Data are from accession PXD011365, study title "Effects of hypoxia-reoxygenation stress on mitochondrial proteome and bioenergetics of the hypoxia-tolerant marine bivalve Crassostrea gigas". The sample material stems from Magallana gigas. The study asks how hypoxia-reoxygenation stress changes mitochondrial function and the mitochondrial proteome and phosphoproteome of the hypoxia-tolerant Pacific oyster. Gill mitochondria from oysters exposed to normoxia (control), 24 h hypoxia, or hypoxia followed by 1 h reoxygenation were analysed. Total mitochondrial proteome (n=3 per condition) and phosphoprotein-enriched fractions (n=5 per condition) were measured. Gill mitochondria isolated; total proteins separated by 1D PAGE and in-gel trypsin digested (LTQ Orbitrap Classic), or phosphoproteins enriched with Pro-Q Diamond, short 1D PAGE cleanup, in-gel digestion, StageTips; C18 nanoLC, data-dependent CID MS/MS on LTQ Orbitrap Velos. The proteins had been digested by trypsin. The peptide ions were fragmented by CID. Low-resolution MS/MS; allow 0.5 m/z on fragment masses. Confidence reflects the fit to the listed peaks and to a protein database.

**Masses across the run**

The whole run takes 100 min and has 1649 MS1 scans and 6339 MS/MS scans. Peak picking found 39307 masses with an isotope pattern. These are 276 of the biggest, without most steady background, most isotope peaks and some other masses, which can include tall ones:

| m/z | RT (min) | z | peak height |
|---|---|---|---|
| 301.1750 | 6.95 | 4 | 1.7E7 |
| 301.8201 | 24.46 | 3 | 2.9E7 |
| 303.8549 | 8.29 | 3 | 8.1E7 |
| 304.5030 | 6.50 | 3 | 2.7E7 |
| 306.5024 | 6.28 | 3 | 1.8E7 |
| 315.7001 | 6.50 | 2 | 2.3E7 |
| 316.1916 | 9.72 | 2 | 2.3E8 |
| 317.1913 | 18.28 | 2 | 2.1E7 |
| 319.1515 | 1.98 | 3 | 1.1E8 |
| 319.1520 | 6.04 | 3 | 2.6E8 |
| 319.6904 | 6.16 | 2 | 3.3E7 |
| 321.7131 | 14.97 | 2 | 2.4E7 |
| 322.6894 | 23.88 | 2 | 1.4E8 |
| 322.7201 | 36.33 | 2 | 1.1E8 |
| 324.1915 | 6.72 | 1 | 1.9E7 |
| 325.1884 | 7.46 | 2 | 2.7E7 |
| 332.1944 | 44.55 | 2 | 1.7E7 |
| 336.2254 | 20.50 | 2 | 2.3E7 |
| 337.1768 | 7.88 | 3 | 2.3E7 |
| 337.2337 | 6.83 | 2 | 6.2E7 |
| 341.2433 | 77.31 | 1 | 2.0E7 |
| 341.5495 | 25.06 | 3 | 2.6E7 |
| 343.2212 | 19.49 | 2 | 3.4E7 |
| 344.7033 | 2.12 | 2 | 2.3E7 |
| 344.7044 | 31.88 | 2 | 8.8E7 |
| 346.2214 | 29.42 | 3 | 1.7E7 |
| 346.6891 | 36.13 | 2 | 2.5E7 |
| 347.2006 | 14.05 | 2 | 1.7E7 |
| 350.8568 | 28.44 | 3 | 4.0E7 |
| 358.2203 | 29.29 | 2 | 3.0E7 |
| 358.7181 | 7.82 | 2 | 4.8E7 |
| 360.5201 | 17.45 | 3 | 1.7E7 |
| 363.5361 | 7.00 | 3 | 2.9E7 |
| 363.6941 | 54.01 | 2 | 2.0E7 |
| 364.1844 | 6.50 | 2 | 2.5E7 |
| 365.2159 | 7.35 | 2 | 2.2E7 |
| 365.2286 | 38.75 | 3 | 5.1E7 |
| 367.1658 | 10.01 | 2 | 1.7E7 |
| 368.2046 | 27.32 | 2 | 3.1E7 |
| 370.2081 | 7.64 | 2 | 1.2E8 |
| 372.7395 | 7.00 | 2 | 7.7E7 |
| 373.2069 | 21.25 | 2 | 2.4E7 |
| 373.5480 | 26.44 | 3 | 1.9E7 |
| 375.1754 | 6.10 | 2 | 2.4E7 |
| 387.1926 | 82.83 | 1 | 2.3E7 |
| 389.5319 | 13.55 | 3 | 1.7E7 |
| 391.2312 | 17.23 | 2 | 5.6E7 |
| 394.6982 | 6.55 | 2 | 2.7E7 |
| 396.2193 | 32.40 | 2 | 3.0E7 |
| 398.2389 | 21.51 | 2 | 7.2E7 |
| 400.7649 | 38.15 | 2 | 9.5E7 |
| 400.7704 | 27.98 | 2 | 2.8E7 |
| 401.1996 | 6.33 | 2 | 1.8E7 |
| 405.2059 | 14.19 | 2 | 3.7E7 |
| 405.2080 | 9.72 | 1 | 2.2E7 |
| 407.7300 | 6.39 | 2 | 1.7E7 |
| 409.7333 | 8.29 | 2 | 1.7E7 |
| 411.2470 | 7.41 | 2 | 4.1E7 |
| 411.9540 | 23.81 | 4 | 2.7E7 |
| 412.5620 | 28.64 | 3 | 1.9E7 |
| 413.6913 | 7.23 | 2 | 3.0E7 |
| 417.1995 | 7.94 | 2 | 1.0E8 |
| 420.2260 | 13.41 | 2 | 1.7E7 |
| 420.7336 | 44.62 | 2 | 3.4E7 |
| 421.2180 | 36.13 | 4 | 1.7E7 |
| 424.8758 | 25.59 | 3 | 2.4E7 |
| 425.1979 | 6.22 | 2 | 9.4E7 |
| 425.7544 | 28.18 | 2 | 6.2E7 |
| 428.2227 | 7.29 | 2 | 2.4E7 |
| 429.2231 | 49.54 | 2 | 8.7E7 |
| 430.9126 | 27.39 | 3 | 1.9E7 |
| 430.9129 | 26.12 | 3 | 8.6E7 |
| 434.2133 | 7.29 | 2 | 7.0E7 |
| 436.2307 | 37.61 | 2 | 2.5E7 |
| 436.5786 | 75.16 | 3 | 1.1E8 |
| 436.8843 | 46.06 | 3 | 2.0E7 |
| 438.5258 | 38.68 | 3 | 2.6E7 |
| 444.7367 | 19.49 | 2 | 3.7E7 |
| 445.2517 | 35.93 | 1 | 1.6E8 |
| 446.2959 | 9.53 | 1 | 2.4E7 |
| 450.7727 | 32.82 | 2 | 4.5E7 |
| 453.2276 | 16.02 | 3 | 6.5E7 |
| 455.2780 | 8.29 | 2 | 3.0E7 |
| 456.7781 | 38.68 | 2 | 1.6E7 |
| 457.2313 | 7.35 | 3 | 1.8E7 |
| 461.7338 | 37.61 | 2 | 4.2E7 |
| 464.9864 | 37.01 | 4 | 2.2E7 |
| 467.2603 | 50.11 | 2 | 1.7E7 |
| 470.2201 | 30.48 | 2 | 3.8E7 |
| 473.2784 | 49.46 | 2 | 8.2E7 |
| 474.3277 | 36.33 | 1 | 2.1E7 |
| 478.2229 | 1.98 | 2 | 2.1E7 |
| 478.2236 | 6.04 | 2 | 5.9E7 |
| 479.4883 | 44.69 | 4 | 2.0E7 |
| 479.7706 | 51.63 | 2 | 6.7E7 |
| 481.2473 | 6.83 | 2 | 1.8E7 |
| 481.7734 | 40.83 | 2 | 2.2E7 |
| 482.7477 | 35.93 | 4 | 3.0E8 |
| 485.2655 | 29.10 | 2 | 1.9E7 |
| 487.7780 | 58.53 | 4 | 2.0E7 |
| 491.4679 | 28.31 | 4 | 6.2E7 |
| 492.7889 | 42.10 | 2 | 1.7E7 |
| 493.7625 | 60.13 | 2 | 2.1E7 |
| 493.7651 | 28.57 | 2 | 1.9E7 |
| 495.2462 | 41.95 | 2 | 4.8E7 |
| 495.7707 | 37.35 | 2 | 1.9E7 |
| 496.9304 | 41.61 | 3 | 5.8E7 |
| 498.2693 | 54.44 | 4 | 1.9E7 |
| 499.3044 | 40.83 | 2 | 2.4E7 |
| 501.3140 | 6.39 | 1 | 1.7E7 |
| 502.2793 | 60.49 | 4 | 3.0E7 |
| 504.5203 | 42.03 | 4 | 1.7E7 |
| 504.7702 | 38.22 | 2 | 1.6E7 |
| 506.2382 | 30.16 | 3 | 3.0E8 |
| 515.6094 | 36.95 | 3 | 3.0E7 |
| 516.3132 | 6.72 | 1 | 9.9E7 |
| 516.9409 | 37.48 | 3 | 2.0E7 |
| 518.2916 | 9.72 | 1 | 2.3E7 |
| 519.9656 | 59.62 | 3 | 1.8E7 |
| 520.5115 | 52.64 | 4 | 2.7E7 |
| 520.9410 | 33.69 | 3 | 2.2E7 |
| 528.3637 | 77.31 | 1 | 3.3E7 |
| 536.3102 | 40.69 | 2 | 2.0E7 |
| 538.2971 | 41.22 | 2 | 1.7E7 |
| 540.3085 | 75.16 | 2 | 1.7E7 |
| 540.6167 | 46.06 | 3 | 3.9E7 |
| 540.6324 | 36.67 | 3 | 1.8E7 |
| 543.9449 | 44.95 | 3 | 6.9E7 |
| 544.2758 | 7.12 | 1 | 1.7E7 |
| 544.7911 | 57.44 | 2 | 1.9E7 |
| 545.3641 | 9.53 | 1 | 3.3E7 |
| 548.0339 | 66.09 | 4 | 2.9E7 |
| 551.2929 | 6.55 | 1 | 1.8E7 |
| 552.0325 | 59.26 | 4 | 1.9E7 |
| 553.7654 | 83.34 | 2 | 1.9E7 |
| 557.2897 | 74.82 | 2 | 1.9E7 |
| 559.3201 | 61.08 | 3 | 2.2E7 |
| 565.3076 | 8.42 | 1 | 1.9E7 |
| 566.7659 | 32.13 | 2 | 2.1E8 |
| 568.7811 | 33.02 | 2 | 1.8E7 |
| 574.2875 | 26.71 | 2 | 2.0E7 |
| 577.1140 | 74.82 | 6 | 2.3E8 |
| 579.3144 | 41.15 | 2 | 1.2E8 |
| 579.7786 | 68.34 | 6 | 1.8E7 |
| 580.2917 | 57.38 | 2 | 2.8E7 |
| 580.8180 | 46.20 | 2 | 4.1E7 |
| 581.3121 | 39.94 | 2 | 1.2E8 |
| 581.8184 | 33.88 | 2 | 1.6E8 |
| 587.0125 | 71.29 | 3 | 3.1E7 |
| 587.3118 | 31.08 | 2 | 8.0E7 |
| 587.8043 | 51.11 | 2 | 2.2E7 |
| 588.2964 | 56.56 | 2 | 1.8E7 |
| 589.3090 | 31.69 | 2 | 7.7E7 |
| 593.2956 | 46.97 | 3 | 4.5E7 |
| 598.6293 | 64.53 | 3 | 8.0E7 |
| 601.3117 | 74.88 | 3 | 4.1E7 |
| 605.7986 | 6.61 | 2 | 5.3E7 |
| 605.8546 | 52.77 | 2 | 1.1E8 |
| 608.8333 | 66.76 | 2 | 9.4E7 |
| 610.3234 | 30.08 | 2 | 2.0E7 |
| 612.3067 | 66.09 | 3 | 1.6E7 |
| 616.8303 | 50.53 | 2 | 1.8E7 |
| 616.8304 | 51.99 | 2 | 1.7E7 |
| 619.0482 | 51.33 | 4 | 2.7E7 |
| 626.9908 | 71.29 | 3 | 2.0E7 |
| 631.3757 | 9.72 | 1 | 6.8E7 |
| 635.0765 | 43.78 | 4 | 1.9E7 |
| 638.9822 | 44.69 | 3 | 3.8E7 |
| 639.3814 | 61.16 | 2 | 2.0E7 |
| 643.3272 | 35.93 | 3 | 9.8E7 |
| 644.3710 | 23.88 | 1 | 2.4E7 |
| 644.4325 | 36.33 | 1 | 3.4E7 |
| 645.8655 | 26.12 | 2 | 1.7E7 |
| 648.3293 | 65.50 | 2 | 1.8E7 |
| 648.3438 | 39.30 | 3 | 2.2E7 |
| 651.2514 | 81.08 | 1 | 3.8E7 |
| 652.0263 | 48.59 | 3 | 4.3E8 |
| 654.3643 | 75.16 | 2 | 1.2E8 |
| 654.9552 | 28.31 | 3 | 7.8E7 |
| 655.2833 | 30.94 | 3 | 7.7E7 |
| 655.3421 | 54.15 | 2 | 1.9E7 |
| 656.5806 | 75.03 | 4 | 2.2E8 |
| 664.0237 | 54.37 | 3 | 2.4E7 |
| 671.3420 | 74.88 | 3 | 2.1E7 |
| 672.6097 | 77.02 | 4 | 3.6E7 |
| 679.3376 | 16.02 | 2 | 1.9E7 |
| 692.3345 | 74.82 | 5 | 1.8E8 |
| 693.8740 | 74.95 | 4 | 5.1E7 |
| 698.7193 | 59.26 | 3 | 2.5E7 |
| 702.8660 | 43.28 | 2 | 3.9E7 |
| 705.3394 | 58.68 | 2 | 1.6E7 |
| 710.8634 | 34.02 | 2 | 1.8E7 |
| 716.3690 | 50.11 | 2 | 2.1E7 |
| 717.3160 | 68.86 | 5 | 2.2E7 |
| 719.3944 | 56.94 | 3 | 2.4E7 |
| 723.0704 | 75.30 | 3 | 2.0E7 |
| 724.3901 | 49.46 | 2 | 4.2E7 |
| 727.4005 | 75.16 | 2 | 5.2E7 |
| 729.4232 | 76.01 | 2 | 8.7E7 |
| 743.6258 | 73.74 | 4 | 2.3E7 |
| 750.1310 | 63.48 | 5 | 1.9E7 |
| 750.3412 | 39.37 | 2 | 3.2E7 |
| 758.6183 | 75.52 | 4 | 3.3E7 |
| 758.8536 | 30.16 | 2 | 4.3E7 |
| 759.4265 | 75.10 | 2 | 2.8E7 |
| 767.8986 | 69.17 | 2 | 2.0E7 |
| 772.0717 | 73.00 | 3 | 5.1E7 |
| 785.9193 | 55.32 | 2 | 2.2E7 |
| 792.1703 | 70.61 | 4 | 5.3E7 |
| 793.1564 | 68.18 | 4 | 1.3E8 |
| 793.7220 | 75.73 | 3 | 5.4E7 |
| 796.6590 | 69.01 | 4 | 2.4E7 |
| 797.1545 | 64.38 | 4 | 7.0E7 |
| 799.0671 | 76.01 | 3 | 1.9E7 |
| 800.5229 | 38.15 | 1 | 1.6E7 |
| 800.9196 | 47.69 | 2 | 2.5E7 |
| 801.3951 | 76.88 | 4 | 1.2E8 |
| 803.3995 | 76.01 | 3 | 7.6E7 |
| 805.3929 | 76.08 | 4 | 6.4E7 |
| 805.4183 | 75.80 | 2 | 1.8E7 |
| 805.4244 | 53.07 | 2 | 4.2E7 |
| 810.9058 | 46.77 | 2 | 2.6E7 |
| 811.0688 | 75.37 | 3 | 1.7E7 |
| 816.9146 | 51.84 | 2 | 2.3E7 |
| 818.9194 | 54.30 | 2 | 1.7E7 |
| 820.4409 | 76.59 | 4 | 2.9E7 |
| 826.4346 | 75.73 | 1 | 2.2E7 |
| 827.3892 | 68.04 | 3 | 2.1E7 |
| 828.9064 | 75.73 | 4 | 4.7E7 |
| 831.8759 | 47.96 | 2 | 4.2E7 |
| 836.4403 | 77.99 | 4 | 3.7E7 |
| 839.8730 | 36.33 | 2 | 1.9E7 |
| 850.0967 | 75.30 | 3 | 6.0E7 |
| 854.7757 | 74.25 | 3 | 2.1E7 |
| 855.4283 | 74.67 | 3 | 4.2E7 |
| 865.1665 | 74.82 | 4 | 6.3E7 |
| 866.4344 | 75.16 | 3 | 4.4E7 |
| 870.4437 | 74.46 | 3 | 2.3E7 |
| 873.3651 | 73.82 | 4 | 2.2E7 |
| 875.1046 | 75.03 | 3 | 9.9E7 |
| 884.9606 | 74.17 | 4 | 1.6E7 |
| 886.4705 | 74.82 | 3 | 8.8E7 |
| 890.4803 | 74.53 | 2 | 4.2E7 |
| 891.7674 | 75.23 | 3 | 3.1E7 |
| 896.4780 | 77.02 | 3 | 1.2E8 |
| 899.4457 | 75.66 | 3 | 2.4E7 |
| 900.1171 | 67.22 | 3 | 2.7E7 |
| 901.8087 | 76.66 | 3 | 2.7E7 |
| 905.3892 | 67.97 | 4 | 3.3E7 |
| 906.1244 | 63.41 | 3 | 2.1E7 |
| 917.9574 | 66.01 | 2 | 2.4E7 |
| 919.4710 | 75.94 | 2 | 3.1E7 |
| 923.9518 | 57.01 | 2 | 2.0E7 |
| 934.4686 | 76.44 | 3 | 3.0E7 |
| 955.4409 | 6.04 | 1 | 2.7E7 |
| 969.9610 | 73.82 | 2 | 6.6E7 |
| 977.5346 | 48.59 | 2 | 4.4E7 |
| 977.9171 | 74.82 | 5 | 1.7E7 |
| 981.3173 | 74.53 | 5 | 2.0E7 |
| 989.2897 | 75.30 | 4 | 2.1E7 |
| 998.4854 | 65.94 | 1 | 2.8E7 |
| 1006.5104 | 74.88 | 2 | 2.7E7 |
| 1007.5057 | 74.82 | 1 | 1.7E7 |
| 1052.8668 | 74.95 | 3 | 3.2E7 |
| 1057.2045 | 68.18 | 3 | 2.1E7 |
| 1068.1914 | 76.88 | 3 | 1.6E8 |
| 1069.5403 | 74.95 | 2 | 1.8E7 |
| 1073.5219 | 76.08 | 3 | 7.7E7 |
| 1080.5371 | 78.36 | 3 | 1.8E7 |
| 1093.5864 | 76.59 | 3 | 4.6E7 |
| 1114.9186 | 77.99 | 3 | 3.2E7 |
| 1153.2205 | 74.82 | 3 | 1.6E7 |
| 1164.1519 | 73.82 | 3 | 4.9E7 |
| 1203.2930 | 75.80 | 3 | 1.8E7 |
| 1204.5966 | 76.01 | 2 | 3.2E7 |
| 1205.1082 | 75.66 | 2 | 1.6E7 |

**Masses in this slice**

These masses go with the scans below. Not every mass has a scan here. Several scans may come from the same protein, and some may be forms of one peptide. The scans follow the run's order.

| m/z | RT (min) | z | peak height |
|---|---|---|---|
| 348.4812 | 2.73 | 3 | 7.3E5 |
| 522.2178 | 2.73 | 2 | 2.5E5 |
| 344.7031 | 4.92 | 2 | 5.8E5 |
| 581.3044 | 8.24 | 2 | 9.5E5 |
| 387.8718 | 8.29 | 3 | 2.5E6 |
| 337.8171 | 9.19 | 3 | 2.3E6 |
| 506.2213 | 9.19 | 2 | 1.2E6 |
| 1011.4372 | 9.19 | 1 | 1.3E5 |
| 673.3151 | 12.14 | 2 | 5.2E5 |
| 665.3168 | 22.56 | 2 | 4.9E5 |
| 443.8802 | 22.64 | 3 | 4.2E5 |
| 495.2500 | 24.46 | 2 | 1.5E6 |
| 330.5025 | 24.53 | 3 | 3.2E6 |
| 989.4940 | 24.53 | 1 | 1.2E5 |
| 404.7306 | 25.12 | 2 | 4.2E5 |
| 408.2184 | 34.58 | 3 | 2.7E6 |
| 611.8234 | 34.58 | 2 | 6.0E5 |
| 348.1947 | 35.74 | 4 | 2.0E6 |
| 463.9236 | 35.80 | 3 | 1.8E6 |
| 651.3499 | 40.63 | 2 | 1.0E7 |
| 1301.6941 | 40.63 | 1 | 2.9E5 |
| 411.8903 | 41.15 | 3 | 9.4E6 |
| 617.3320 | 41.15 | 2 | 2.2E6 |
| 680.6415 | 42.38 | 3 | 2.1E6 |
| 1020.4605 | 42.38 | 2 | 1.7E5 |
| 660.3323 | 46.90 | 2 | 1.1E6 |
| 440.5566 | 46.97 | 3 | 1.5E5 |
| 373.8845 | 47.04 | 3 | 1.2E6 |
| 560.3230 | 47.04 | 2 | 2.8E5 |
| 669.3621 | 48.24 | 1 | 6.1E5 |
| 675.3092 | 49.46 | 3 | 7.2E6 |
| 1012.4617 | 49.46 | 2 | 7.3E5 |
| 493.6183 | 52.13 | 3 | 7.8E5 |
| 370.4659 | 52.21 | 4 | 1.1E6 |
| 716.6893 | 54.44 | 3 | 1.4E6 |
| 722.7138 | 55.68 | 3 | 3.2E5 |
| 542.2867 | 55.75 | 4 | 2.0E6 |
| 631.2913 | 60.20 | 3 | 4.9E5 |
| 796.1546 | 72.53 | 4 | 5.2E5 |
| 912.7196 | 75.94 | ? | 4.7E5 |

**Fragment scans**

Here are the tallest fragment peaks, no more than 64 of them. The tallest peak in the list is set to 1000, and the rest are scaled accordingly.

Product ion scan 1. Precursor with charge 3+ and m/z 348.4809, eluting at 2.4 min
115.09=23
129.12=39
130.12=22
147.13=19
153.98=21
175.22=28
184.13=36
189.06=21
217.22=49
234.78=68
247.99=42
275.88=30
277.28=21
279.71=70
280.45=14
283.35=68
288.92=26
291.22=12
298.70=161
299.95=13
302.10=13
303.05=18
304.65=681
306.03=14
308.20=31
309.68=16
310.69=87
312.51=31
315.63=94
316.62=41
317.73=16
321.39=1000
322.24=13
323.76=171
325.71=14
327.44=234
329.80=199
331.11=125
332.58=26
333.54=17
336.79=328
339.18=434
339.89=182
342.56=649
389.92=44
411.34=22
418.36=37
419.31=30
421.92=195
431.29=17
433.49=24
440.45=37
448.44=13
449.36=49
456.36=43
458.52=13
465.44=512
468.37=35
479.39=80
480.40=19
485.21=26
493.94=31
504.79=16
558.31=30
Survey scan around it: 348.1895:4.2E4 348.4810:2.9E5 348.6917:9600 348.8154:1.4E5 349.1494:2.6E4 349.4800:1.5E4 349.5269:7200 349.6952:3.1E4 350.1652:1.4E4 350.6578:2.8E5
Candidate: GGSM[Oxidation]HM[Oxidation]YTK, 0.98
Fragment annotation:
* 411.34 = y3
* 558.31 = y4
* 279.71 = y4 2+
* 421.92 = y6 2+
* 465.44 = y7 2+
* 310.69 = y7 3+
* 329.80 = y8 3+
* 115.09 = b2
* 331.11 = b4-H2O
* 342.56 = precursor-H2O 3+

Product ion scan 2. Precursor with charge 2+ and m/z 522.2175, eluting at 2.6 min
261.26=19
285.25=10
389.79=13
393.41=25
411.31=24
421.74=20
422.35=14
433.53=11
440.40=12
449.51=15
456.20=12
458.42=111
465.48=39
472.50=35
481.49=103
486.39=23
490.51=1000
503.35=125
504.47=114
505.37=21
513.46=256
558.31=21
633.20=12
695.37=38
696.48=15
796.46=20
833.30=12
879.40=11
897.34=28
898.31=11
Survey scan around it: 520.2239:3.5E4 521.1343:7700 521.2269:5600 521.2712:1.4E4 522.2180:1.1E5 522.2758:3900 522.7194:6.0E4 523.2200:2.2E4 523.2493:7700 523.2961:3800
Same neutral mass as scan 1, in a different charge state and at about the same time. The peaks in common include that scan's y3, y4 and y7 2+.
Candidate: GGSM[Oxidation]HM[Oxidation]YTK, 0.99
Fragment annotation:
* 411.31 = y3
* 558.31 = y4
* 695.37 = y5
* 465.48 = y7 2+
* 486.39 = b5
* 897.34 = b8
* 879.40 = b8-H2O
* 513.46 = precursor-H2O 2+
* 696.48 = y5 M+1
* 898.31 = b8 M+1

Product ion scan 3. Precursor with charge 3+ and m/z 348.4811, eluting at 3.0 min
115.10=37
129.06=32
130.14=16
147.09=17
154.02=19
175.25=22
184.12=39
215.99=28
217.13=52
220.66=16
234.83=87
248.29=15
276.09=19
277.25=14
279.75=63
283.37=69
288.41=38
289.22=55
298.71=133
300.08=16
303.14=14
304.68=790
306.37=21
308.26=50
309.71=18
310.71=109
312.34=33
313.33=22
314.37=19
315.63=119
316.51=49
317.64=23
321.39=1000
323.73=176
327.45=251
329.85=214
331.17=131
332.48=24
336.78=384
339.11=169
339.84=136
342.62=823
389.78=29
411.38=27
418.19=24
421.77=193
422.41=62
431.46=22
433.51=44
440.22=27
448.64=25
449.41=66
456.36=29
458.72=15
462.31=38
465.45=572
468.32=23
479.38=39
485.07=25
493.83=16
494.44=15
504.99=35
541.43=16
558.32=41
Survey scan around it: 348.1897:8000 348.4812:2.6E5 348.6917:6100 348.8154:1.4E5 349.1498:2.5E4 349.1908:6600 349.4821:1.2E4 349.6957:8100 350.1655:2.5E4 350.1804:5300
The same precursor as scan 1. Shared peaks include that scan's b2, y4, y6 2+, y7 2+, y7 3+ and y8 3+.
Candidate: GGSM[Oxidation]HM[Oxidation]YTK, 0.98
Fragment annotation:
* 558.32 = y4
* 421.77 = y6 2+
* 465.45 = y7 2+
* 310.71 = y7 3+
* 329.85 = y8 3+
* 115.10 = b2
* 339.11 = y5-H2O 2+
* 184.12 = b3-H2O
* 331.17 = b4-H2O
* 234.83 = b5-H2O 2+
* 342.62 = precursor-H2O 3+

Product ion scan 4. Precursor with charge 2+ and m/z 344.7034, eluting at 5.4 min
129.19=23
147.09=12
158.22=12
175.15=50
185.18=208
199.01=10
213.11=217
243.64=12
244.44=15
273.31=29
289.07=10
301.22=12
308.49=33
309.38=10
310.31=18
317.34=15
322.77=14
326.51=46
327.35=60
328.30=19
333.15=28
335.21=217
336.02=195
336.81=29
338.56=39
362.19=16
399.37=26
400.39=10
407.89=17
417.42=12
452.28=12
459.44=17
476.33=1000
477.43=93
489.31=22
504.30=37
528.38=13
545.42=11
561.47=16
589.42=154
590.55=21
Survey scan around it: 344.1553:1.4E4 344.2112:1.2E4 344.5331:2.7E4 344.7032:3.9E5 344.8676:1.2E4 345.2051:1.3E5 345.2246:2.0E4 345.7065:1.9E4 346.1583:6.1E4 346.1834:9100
Candidate: no peptide assigned

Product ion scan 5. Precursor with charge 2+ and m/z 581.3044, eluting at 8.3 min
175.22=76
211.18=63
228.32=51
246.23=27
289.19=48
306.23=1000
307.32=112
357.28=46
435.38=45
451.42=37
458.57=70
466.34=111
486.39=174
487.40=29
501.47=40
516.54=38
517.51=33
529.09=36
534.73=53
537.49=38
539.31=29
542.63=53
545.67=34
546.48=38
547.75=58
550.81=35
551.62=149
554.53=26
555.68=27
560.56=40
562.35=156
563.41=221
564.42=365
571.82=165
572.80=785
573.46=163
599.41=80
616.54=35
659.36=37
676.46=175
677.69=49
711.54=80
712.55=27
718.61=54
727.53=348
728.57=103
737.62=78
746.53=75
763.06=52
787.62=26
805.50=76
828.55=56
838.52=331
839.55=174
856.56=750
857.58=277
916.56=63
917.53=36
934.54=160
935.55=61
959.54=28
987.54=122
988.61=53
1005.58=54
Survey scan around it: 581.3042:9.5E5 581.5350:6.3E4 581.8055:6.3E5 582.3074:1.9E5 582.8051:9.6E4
Candidate: AREEIKEMR, 0.99
Fragment annotation:
* 175.22 = y1
* 306.23 = y2
* 435.38 = y3
* 563.41 = y4
* 676.46 = y5
* 805.50 = y6
* 934.54 = y7
* 228.32 = b2
* 357.28 = b3
* 486.39 = b4
* 599.41 = b5
* 727.53 = b6
* 856.56 = b7
* 987.54 = b8
* 289.19 = y2-NH3
* 659.36 = y5-NH3
* 916.56 = y7-H2O
* 211.18 = b2-NH3
* 838.52 = b7-H2O
* 828.55 = a7
* 959.54 = a8
* 572.80 = precursor-H2O 2+
* 487.40 = b4 M+1
* 728.57 = b6 M+1
* 857.58 = b7 M+1
* 935.55 = y7 M+1
* 988.61 = b8 M+1

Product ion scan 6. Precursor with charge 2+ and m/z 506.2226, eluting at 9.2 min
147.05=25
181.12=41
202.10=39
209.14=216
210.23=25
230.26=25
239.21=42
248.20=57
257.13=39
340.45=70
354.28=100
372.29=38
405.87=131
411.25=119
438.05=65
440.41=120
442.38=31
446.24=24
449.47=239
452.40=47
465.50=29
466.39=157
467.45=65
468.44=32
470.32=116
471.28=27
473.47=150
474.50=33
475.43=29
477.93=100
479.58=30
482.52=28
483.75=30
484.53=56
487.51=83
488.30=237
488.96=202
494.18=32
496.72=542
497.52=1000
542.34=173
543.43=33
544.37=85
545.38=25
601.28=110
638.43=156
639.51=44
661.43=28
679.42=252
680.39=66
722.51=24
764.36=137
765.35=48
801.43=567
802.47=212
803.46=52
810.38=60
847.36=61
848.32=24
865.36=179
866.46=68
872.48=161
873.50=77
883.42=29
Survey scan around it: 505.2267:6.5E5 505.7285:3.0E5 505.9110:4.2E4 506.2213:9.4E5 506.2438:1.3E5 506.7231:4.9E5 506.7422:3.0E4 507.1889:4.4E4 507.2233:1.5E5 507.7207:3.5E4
Relative to scan 2, this peptide measures about 31.99 Da lighter. Recurring here: that scan's y3. Shifted by that mass, divided by the ion's charge: scan 2's b8 to 865.36, y7 2+ to 449.47.
Candidate: GGSMHMYTK, 0.99
Fragment annotation:
* 147.05 = y1
* 248.20 = y2
* 411.25 = y3
* 542.34 = y4
* 679.42 = y5
* 810.38 = y6
* 405.87 = y6 2+
* 449.47 = y7 2+
* 477.93 = y8 2+
* 202.10 = b3
* 470.32 = b5
* 601.28 = b6
* 764.36 = b7
* 865.36 = b8
* 230.26 = y2-H2O
* 661.43 = y5-H2O
* 440.41 = y7-H2O 2+
* 847.36 = b8-H2O
* 497.52 = precursor-H2O 2+
* 471.28 = b5 M+1
* 543.43 = y4 M+1
* 680.39 = y5 M+1
* 765.35 = b7 M+1
* 848.32 = b8-H2O M+1
* 866.46 = b8 M+1

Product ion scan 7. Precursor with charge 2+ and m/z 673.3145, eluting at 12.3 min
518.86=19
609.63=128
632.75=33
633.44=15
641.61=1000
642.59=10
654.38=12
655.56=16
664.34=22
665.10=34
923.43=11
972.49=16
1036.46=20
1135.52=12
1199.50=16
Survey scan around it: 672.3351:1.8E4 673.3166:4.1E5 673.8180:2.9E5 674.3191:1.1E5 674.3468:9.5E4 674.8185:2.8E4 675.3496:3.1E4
Candidate: RM[Oxidation]ETM[Oxidation]AGNLYK, 0.90
Fragment annotation:
* 923.43 = b8
* 1036.46 = b9
* 1199.50 = b10

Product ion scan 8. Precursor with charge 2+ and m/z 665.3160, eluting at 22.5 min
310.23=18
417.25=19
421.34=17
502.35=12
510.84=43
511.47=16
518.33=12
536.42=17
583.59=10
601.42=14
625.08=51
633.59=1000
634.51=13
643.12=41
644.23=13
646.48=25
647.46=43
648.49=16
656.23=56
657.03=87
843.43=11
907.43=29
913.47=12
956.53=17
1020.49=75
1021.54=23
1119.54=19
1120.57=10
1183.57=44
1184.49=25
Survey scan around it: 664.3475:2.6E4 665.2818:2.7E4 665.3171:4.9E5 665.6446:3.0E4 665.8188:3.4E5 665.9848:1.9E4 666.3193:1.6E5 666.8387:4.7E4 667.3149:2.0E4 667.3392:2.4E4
Against scan 7, the neutral mass is about 16.00 Da lighter. Moved by the same mass: that scan's b8 to 907.43, b9 to 1020.49, b10 to 1183.57.
Candidate: RMETM[Oxidation]AGNLYK, 0.99
Fragment annotation:
* 310.23 = y2
* 417.25 = b3
* 518.33 = b4
* 907.43 = b8
* 1020.49 = b9
* 510.84 = b9 2+
* 1183.57 = b10
* 656.23 = precursor-H2O 2+
* 1021.54 = b9 M+1
* 1184.49 = b10 M+1

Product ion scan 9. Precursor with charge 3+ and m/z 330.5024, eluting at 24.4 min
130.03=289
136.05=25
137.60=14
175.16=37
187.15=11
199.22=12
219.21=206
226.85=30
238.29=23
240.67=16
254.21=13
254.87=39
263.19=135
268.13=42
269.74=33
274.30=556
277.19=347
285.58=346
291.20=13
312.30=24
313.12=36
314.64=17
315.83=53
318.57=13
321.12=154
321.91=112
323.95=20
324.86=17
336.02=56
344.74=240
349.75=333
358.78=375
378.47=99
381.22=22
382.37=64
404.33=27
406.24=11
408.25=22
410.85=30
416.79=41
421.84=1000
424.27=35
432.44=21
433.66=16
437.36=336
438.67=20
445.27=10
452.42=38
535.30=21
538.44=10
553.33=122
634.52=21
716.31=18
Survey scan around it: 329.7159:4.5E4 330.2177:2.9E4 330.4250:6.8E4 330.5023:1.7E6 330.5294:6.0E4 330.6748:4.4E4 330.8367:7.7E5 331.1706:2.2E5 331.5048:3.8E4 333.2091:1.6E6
Candidate: AHGWTYVR, 0.95
Fragment annotation:
* 175.16 = y1
* 274.30 = y2
* 437.36 = y3
* 219.21 = y3 2+
* 269.74 = y4 2+
* 452.42 = b4
* 226.85 = b4 2+
* 553.33 = b5
* 277.19 = b5 2+
* 358.78 = b6 2+
* 408.25 = b7 2+
* 535.30 = b5-H2O
* 349.75 = b6-H2O 2+
* 238.29 = a3

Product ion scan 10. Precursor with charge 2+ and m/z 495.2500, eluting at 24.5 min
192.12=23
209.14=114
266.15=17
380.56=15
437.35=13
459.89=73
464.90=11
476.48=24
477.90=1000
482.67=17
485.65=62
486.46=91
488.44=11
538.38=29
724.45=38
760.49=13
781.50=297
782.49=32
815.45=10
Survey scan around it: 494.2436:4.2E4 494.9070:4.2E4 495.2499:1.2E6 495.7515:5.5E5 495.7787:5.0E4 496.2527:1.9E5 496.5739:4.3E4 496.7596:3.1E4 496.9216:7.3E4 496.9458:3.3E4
Candidate: AHGWTYVR, 0.99
Fragment annotation:
* 437.35 = y3
* 538.38 = y4
* 724.45 = y5
* 781.50 = y6
* 459.89 = y7 2+
* 209.14 = b2
* 266.15 = b3
* 815.45 = b7
* 192.12 = b2-NH3
* 486.46 = precursor-H2O 2+
* 782.49 = y6 M+1

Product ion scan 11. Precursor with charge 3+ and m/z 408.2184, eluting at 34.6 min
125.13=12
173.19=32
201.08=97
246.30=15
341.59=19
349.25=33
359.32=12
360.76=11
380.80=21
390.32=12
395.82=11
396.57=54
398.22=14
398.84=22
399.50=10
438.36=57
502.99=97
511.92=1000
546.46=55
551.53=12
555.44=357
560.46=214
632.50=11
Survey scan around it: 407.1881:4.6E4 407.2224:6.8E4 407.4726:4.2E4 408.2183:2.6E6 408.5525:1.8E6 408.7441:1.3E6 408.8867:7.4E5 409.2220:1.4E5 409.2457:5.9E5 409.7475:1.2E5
Candidate: LSFDKEGSIAR, 0.99
Fragment annotation:
* 438.36 = y8 2+
* 511.92 = y9 2+
* 555.44 = y10 2+
* 201.08 = b2
* 502.99 = y9-H2O 2+
* 546.46 = y10-H2O 2+
* 173.19 = a2

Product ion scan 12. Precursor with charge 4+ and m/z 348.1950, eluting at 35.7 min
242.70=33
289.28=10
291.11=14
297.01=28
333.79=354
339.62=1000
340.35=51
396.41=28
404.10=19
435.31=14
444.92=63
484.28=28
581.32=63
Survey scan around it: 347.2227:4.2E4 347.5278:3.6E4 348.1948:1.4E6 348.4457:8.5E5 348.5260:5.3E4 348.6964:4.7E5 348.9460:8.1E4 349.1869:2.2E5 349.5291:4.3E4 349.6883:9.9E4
Candidate: ETRDPITVFRR, 0.90
Fragment annotation:
* 339.62 = y5 2+
* 396.41 = y6 2+
* 444.92 = y7 2+
* 297.01 = y7 3+
* 484.28 = b4-H2O
* 581.32 = b5-H2O

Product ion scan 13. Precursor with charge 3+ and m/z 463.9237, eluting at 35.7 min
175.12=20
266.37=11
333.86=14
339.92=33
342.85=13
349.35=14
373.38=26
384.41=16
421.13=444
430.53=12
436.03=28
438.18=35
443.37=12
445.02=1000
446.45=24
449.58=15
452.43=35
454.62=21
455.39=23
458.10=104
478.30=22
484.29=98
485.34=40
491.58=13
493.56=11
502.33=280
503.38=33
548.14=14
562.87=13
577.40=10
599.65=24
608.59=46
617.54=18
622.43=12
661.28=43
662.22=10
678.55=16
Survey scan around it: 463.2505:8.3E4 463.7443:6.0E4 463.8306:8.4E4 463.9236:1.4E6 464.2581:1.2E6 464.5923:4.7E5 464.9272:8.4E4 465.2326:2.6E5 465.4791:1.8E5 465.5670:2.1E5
Candidate: ETRDPITVFRR, 0.99
Fragment annotation:
* 478.30 = y3
* 339.92 = y5 2+
* 445.02 = y7 2+
* 421.13 = y10 3+
* 608.59 = b10 2+
* 436.03 = y7-H2O 2+
* 484.29 = b4-H2O
* 502.33 = b4 or y8 2+
* 458.10 = precursor-H2O 3+

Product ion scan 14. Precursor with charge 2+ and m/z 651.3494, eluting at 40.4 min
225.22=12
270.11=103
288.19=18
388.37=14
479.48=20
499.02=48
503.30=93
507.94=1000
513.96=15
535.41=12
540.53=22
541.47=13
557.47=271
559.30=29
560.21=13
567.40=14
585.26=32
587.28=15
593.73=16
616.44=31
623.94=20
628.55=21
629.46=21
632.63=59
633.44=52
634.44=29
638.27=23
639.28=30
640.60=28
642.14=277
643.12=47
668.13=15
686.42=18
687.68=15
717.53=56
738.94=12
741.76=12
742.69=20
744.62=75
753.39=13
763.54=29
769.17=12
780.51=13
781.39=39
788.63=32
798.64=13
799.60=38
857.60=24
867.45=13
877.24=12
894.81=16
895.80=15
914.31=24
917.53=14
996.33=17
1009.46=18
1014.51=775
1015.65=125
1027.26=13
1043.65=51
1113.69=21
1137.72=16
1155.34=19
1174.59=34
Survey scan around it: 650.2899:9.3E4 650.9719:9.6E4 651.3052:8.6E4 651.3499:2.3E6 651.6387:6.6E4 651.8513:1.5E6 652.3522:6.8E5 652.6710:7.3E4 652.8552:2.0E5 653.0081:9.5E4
Candidate: STVPEATLDIQK, 0.99
Fragment annotation:
* 503.30 = y4
* 616.44 = y5
* 717.53 = y6
* 788.63 = y7
* 1014.51 = y9
* 507.94 = y9 2+
* 1113.69 = y10
* 557.47 = y10 2+
* 585.26 = b6
* 799.60 = b8
* 914.31 = b9
* 270.11 = b3-H2O
* 781.39 = b8-H2O
* 642.14 = precursor-H2O 2+
* 1015.65 = y9 M+1

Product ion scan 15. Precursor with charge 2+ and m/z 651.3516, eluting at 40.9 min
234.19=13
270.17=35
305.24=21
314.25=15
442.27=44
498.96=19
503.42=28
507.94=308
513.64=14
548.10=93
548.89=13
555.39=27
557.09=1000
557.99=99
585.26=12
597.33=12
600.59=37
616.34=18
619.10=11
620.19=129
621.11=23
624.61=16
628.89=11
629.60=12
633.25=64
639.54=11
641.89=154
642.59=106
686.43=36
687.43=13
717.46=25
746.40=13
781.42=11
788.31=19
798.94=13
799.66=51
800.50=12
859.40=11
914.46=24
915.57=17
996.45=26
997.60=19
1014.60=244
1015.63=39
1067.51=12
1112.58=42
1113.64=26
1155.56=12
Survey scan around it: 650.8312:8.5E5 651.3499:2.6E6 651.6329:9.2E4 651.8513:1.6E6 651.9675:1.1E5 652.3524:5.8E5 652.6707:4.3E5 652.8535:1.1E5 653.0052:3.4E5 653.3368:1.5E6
The same precursor as scan 14. The peaks in common include that scan's b8, b9, y4, y6, y9, y9 2+ and y10 2+.
Candidate: STVPEATLDIQK, 0.99
Fragment annotation:
* 503.42 = y4
* 717.46 = y6
* 1014.60 = y9
* 507.94 = y9 2+
* 557.09 = y10 2+
* 686.43 = b7
* 799.66 = b8
* 914.46 = b9
* 996.45 = y9-H2O
* 270.17 = b3-H2O
* 641.89 = precursor-H2O 2+
* 687.43 = b7 M+1
* 800.50 = b8 M+1
* 915.57 = b9 M+1
* 1015.63 = y9 M+1

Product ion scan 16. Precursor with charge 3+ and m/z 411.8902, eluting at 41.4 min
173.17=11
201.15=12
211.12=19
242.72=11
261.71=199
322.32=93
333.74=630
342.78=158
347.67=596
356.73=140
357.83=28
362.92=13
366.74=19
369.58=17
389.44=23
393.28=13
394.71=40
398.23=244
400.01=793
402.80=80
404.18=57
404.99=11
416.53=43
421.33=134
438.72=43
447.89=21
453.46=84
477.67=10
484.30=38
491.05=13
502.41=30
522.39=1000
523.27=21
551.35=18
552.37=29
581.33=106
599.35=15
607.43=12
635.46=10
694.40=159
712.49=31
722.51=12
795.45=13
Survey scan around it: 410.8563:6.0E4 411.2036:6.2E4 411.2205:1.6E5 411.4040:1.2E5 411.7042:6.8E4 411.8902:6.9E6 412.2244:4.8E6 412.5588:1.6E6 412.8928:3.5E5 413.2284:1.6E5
Candidate: ETRDPITVFR, 0.99
Fragment annotation:
* 322.32 = y2
* 421.33 = y3
* 522.39 = y4
* 261.71 = y4 2+
* 635.46 = y5
* 599.35 = b5
* 712.49 = b6
* 356.73 = b6 2+
* 484.30 = b4-H2O
* 581.33 = b5-H2O
* 694.40 = b6-H2O
* 347.67 = b6-H2O 2+
* 398.23 = b7-H2O 2+
* 447.89 = b8-H2O 2+
* 523.27 = y4 M+1

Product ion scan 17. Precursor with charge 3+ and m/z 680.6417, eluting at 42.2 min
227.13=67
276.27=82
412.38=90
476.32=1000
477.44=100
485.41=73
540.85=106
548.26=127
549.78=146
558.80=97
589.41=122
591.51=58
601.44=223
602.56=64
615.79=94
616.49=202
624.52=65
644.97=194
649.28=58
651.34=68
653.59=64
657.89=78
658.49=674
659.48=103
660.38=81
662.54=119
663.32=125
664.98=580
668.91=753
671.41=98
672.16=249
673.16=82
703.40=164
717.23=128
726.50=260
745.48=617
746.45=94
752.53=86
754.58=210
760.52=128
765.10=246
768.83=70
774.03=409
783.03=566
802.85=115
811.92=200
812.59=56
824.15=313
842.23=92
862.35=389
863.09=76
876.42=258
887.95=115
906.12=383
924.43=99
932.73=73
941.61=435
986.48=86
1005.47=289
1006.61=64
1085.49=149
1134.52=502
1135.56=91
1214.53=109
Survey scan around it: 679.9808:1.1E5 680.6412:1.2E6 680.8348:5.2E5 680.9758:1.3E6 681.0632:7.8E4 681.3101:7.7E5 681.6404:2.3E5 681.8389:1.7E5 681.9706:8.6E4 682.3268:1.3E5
Candidate: ASASTDYYTRGDYIPGM[Oxidation]R, 0.98
Fragment annotation:
* 476.32 = y4
* 589.41 = y5
* 752.53 = y6
* 924.43 = y8
* 540.85 = y9 2+
* 591.51 = y10 2+
* 754.58 = y12 2+
* 811.92 = y13 2+
* 862.35 = y14 2+
* 906.12 = y15 2+
* 941.61 = y16 2+
* 558.80 = b10 2+
* 644.97 = b12 2+
* 726.50 = b13 2+
* 783.03 = b14 2+
* 745.48 = y12-H2O 2+
* 549.78 = b10-H2O 2+
* 774.03 = b14-H2O 2+
* 477.44 = y4 M+1

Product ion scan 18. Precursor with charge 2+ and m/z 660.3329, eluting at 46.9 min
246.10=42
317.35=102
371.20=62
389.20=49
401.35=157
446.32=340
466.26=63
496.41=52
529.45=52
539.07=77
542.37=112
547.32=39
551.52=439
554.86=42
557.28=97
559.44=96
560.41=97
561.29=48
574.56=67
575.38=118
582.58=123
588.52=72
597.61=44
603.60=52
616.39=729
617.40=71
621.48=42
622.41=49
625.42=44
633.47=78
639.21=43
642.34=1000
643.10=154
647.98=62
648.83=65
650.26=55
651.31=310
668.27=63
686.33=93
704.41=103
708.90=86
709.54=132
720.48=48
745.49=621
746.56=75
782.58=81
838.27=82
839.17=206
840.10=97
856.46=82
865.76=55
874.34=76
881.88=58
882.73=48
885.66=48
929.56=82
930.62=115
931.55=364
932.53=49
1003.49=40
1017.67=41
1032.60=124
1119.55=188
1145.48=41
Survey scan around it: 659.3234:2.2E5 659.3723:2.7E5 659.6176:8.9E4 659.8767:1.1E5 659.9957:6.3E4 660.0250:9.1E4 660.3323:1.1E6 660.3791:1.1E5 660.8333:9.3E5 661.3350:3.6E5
Candidate: LSSTWEGIEAAR, 0.99
Fragment annotation:
* 246.10 = y2
* 317.35 = y3
* 446.32 = y4
* 559.44 = y5
* 616.39 = y6
* 745.49 = y7
* 931.55 = y8
* 1032.60 = y9
* 1119.55 = y10
* 560.41 = y10 2+
* 389.20 = b4
* 575.38 = b5
* 704.41 = b6
* 1003.49 = b9
* 1145.48 = b11
* 542.37 = y5-NH3
* 551.52 = y10-H2O 2+
* 371.20 = b4-H2O
* 557.28 = b5-H2O
* 686.33 = b6-H2O
* 856.46 = b8-H2O
* 547.32 = a5
* 651.31 = precursor-H2O 2+
* 617.40 = y6 M+1
* 746.56 = y7 M+1
* 932.53 = y8 M+1

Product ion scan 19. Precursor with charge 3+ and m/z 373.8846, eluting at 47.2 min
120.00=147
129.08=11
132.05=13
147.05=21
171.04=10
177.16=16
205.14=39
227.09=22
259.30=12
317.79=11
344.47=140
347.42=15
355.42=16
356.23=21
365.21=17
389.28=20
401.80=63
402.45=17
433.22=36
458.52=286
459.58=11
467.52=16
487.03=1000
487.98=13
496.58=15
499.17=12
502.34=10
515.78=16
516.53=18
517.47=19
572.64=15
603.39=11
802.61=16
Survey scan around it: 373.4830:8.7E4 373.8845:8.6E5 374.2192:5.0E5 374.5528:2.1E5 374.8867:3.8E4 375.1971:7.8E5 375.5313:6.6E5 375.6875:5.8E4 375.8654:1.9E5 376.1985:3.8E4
Candidate: FGIDAVKLEK, 0.99
Fragment annotation:
* 147.05 = y1
* 344.47 = y6 2+
* 401.80 = y7 2+
* 458.52 = y8 2+
* 487.03 = y9 2+
* 205.14 = b2
* 433.22 = b4
* 120.00 = imm F

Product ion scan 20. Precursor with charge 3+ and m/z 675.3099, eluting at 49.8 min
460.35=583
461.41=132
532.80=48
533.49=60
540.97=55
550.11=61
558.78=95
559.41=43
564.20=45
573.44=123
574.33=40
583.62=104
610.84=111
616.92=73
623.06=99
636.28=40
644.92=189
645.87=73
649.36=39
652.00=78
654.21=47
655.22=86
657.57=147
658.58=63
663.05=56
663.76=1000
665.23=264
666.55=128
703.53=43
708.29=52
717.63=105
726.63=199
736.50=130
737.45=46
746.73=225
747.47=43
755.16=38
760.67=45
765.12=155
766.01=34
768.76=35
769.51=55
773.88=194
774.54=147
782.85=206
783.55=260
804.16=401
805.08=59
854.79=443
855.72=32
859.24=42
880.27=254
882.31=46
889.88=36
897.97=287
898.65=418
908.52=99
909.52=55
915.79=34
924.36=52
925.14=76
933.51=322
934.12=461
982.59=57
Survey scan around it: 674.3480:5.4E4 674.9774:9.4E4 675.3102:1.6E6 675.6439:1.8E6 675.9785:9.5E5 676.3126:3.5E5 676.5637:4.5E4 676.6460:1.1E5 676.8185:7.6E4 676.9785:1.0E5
Against scan 17, the neutral mass is about 16.00 Da lighter. Recurring here: that scan's b10 2+, b12 2+, b13 2+ and b14 2+. Moved by the same mass, divided by the ion's charge: that scan's y4 to 460.35, y5 to 573.44, y6 to 736.50, y8 to 908.52, y10 2+ to 583.62.
Candidate: ASASTDYYTRGDYIPGMR, 0.99
Fragment annotation:
* 460.35 = y4
* 573.44 = y5
* 736.50 = y6
* 908.52 = y8
* 583.62 = y10 2+
* 665.23 = y11 2+
* 746.73 = y12 2+
* 804.16 = y13 2+
* 854.79 = y14 2+
* 897.97 = y15 2+
* 933.51 = y16 2+
* 558.78 = b10 2+
* 644.92 = b12 2+
* 726.63 = b13 2+
* 782.85 = b14 2+
* 717.63 = b13-H2O 2+
* 773.88 = b14-H2O 2+
* 461.41 = y4 M+1
* 574.33 = y5 M+1
* 737.45 = y6 M+1
* 909.52 = y8 M+1

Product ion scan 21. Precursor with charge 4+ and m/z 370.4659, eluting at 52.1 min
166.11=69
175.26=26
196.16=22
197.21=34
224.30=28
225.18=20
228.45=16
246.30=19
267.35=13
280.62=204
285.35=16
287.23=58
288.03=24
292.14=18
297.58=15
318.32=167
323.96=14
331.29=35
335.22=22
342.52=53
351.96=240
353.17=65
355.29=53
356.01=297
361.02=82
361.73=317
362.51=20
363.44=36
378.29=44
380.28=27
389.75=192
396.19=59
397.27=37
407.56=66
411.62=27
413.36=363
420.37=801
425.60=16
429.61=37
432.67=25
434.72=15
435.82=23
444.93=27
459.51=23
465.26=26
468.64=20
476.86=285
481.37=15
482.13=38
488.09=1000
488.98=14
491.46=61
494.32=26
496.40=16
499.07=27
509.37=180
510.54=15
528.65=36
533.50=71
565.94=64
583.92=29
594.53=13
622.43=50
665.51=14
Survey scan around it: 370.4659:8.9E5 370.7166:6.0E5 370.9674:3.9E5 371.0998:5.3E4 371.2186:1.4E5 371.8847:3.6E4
Candidate: QIATLLHELERR, 0.99
Fragment annotation:
* 175.26 = y1
* 331.29 = y2
* 351.96 = y5 2+
* 420.37 = y6 2+
* 280.62 = y6 3+
* 476.86 = y7 2+
* 318.32 = y7 3+
* 533.50 = y8 2+
* 356.01 = y8 3+
* 583.92 = y9 2+
* 413.36 = y10 3+
* 509.37 = b5-H2O
* 510.54 = b5-H2O M+1

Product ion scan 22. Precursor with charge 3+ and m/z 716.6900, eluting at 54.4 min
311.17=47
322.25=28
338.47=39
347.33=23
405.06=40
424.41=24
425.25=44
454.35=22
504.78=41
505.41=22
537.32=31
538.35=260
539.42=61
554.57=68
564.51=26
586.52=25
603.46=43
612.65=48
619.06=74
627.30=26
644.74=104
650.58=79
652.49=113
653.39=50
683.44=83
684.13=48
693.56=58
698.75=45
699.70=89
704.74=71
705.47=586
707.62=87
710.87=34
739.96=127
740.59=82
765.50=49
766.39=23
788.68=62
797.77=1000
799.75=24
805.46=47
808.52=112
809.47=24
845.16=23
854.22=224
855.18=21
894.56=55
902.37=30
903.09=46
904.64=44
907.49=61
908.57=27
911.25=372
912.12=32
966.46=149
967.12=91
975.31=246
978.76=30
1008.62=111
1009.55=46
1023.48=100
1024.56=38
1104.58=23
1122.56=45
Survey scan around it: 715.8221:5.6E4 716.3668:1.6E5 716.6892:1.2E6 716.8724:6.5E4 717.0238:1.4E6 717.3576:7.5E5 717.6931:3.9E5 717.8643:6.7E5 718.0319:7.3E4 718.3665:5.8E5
Candidate: QAQNLDIEEVTVDENKFR, 0.99
Fragment annotation:
* 322.25 = y2
* 564.51 = y4
* 693.56 = y5
* 808.52 = y6
* 907.49 = y7
* 1008.62 = y8
* 554.57 = y9 2+
* 619.06 = y10 2+
* 683.44 = y11 2+
* 739.96 = y12 2+
* 797.77 = y13 2+
* 854.22 = y14 2+
* 911.25 = y15 2+
* 975.31 = y16 2+
* 311.17 = b3-NH3
* 425.25 = b4-NH3
* 537.32 = b5-H2O
* 538.35 = b5-NH3
* 652.49 = b6-H2O
* 765.50 = b7-H2O
* 894.56 = b8-H2O
* 1023.48 = b9-H2O
* 644.74 = y16-H2O 3+ or y16-NH3 3+
* 966.46 = y16-H2O 2+ or y16-NH3 2+
* 539.42 = b5-NH3 M+1
* 809.47 = y6 M+1
* 908.57 = y7 M+1
* 1009.55 = y8 M+1

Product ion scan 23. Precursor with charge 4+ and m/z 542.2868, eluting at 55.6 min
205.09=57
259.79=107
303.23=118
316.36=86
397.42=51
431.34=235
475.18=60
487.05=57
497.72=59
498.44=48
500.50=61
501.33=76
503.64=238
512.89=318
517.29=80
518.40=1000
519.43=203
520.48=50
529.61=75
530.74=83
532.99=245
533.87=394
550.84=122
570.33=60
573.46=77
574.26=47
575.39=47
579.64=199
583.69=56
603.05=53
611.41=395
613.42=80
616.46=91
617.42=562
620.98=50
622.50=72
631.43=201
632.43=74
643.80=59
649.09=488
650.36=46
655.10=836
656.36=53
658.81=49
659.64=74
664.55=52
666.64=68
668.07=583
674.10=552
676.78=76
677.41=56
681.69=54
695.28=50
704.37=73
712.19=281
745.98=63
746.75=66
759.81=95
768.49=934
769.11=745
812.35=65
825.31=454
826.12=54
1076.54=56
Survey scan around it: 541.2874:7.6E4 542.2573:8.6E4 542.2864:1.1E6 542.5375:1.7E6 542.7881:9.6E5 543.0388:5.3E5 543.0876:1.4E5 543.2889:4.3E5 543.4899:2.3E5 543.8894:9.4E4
Candidate: FGITREEQDKFALLSQQR, 0.99
Fragment annotation:
* 303.23 = y2
* 431.34 = y3
* 518.40 = y4
* 259.79 = y4 2+
* 631.43 = y5
* 316.36 = y5 2+
* 617.42 = y15 3+
* 655.10 = y16 3+
* 674.10 = y17 3+
* 205.09 = b2
* 575.39 = b5
* 704.37 = b6
* 1076.54 = b9
* 603.05 = b10 2+
* 712.19 = b12 2+
* 768.49 = b13 2+
* 512.89 = b13 3+
* 825.31 = b14 2+
* 579.64 = b15 3+
* 501.33 = y4-NH3
* 613.42 = y5-H2O
* 759.81 = b13-H2O 2+ or b13-NH3 2+
* 519.43 = y4 M+1
* 632.43 = y5 M+1

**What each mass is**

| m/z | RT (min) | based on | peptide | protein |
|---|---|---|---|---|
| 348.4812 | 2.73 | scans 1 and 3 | GGSM[Oxidation]HM[Oxidation]YTK | pyruvate dehydrogenase (acetyl-transferring) (K1QI11) |
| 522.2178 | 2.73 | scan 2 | GGSM[Oxidation]HM[Oxidation]YTK | pyruvate dehydrogenase (acetyl-transferring) (K1QI11) |
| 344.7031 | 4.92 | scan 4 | unlabelled | - |
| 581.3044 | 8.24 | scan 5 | AREEIKEMR | pyruvate dehydrogenase (acetyl-transferring) (K1QI11) |
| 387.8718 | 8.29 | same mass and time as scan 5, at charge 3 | AREEIKEMR | pyruvate dehydrogenase (acetyl-transferring) (K1QI11) |
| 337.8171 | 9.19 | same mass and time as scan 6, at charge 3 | GGSMHMYTK | pyruvate dehydrogenase (acetyl-transferring) (K1QI11) |
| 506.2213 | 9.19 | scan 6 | GGSMHMYTK | pyruvate dehydrogenase (acetyl-transferring) (K1QI11) |
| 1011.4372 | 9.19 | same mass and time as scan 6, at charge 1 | GGSMHMYTK | pyruvate dehydrogenase (acetyl-transferring) (K1QI11) |
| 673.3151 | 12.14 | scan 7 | RM[Oxidation]ETM[Oxidation]AGNLYK | pyruvate dehydrogenase (acetyl-transferring) (K1QI11) |
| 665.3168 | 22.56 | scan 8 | RMETM[Oxidation]AGNLYK | pyruvate dehydrogenase (acetyl-transferring) (K1QI11) |
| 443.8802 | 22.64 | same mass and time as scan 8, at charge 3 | RMETM[Oxidation]AGNLYK | pyruvate dehydrogenase (acetyl-transferring) (K1QI11) |
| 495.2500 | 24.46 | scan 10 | AHGWTYVR | pyruvate dehydrogenase (acetyl-transferring) (K1QI11) |
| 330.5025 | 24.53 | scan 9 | AHGWTYVR | pyruvate dehydrogenase (acetyl-transferring) (K1QI11) |
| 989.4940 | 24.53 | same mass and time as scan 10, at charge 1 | AHGWTYVR | pyruvate dehydrogenase (acetyl-transferring) (K1QI11) |
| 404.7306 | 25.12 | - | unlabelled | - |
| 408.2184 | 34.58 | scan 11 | LSFDKEGSIAR | transaldolase (K1QVK0) |
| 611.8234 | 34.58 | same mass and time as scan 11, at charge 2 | LSFDKEGSIAR | transaldolase (K1QVK0) |
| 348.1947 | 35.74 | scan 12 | ETRDPITVFRR | pyruvate dehydrogenase (acetyl-transferring) (K1QI11) |
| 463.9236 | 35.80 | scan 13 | ETRDPITVFRR | pyruvate dehydrogenase (acetyl-transferring) (K1QI11) |
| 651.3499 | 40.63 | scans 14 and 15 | STVPEATLDIQK | pyruvate dehydrogenase (acetyl-transferring) (K1QI11) |
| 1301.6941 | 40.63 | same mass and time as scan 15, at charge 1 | STVPEATLDIQK | pyruvate dehydrogenase (acetyl-transferring) (K1QI11) |
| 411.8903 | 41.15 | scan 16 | ETRDPITVFR | pyruvate dehydrogenase (acetyl-transferring) (K1QI11) |
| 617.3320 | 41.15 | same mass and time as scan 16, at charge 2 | ETRDPITVFR | pyruvate dehydrogenase (acetyl-transferring) (K1QI11) |
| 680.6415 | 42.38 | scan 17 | ASASTDYYTRGDYIPGM[Oxidation]R | pyruvate dehydrogenase (acetyl-transferring) (K1QI11) |
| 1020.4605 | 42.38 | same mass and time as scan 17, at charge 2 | ASASTDYYTRGDYIPGM[Oxidation]R | pyruvate dehydrogenase (acetyl-transferring) (K1QI11) |
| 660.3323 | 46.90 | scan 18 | LSSTWEGIEAAR | transaldolase (K1QVK0) |
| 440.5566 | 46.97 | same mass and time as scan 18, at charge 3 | LSSTWEGIEAAR | transaldolase (K1QVK0) |
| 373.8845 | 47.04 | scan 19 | FGIDAVKLEK | transaldolase (K1QVK0) |
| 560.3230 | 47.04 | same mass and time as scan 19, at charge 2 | FGIDAVKLEK | transaldolase (K1QVK0) |
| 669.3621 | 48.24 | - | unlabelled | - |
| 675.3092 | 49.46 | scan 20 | ASASTDYYTRGDYIPGMR | pyruvate dehydrogenase (acetyl-transferring) (K1QI11) |
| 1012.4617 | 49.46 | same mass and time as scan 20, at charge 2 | ASASTDYYTRGDYIPGMR | pyruvate dehydrogenase (acetyl-transferring) (K1QI11) |
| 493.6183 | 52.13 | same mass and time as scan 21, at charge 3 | QIATLLHELERR | 3-ketoacyl-CoA thiolase B, peroxisomal (A0A8W8MCJ4) |
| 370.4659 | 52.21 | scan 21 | QIATLLHELERR | 3-ketoacyl-CoA thiolase B, peroxisomal (A0A8W8MCJ4) |
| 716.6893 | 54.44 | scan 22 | QAQNLDIEEVTVDENKFR | transaldolase (K1QVK0) |
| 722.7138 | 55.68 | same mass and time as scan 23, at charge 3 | FGITREEQDKFALLSQQR | 3-ketoacyl-CoA thiolase B, peroxisomal (A0A8W8MCJ4) |
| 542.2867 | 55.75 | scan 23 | FGITREEQDKFALLSQQR | 3-ketoacyl-CoA thiolase B, peroxisomal (A0A8W8MCJ4) |
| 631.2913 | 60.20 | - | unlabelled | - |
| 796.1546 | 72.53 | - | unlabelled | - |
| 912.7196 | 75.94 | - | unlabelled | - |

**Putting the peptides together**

- Scans 1, 2, 3, 5, 6, 7, 8, 9, 10, 12, 13, 14, 15, 16, 17 and 20: 8 peptides of pyruvate dehydrogenase (acetyl-transferring) (CGI_10004181, K1QI11, Magallana gigas). These scans cover residues 28-39, 72-82, 119-126, 208-216, 294-311 and 360-379 of its 447 residues.
- Scans 11, 18, 19 and 22: 4 peptides of transaldolase (CGI_10002311, K1QVK0, Magallana gigas). These scans cover residues 110-120, 142-153, 277-294 and 314-323 of its 560 residues.
- Scans 21 and 23: 2 peptides of 3-ketoacyl-CoA thiolase B, peroxisomal (A0A8W8MCJ4, Magallana gigas). These scans cover residues 194-211 and 387-398 of its 426 residues.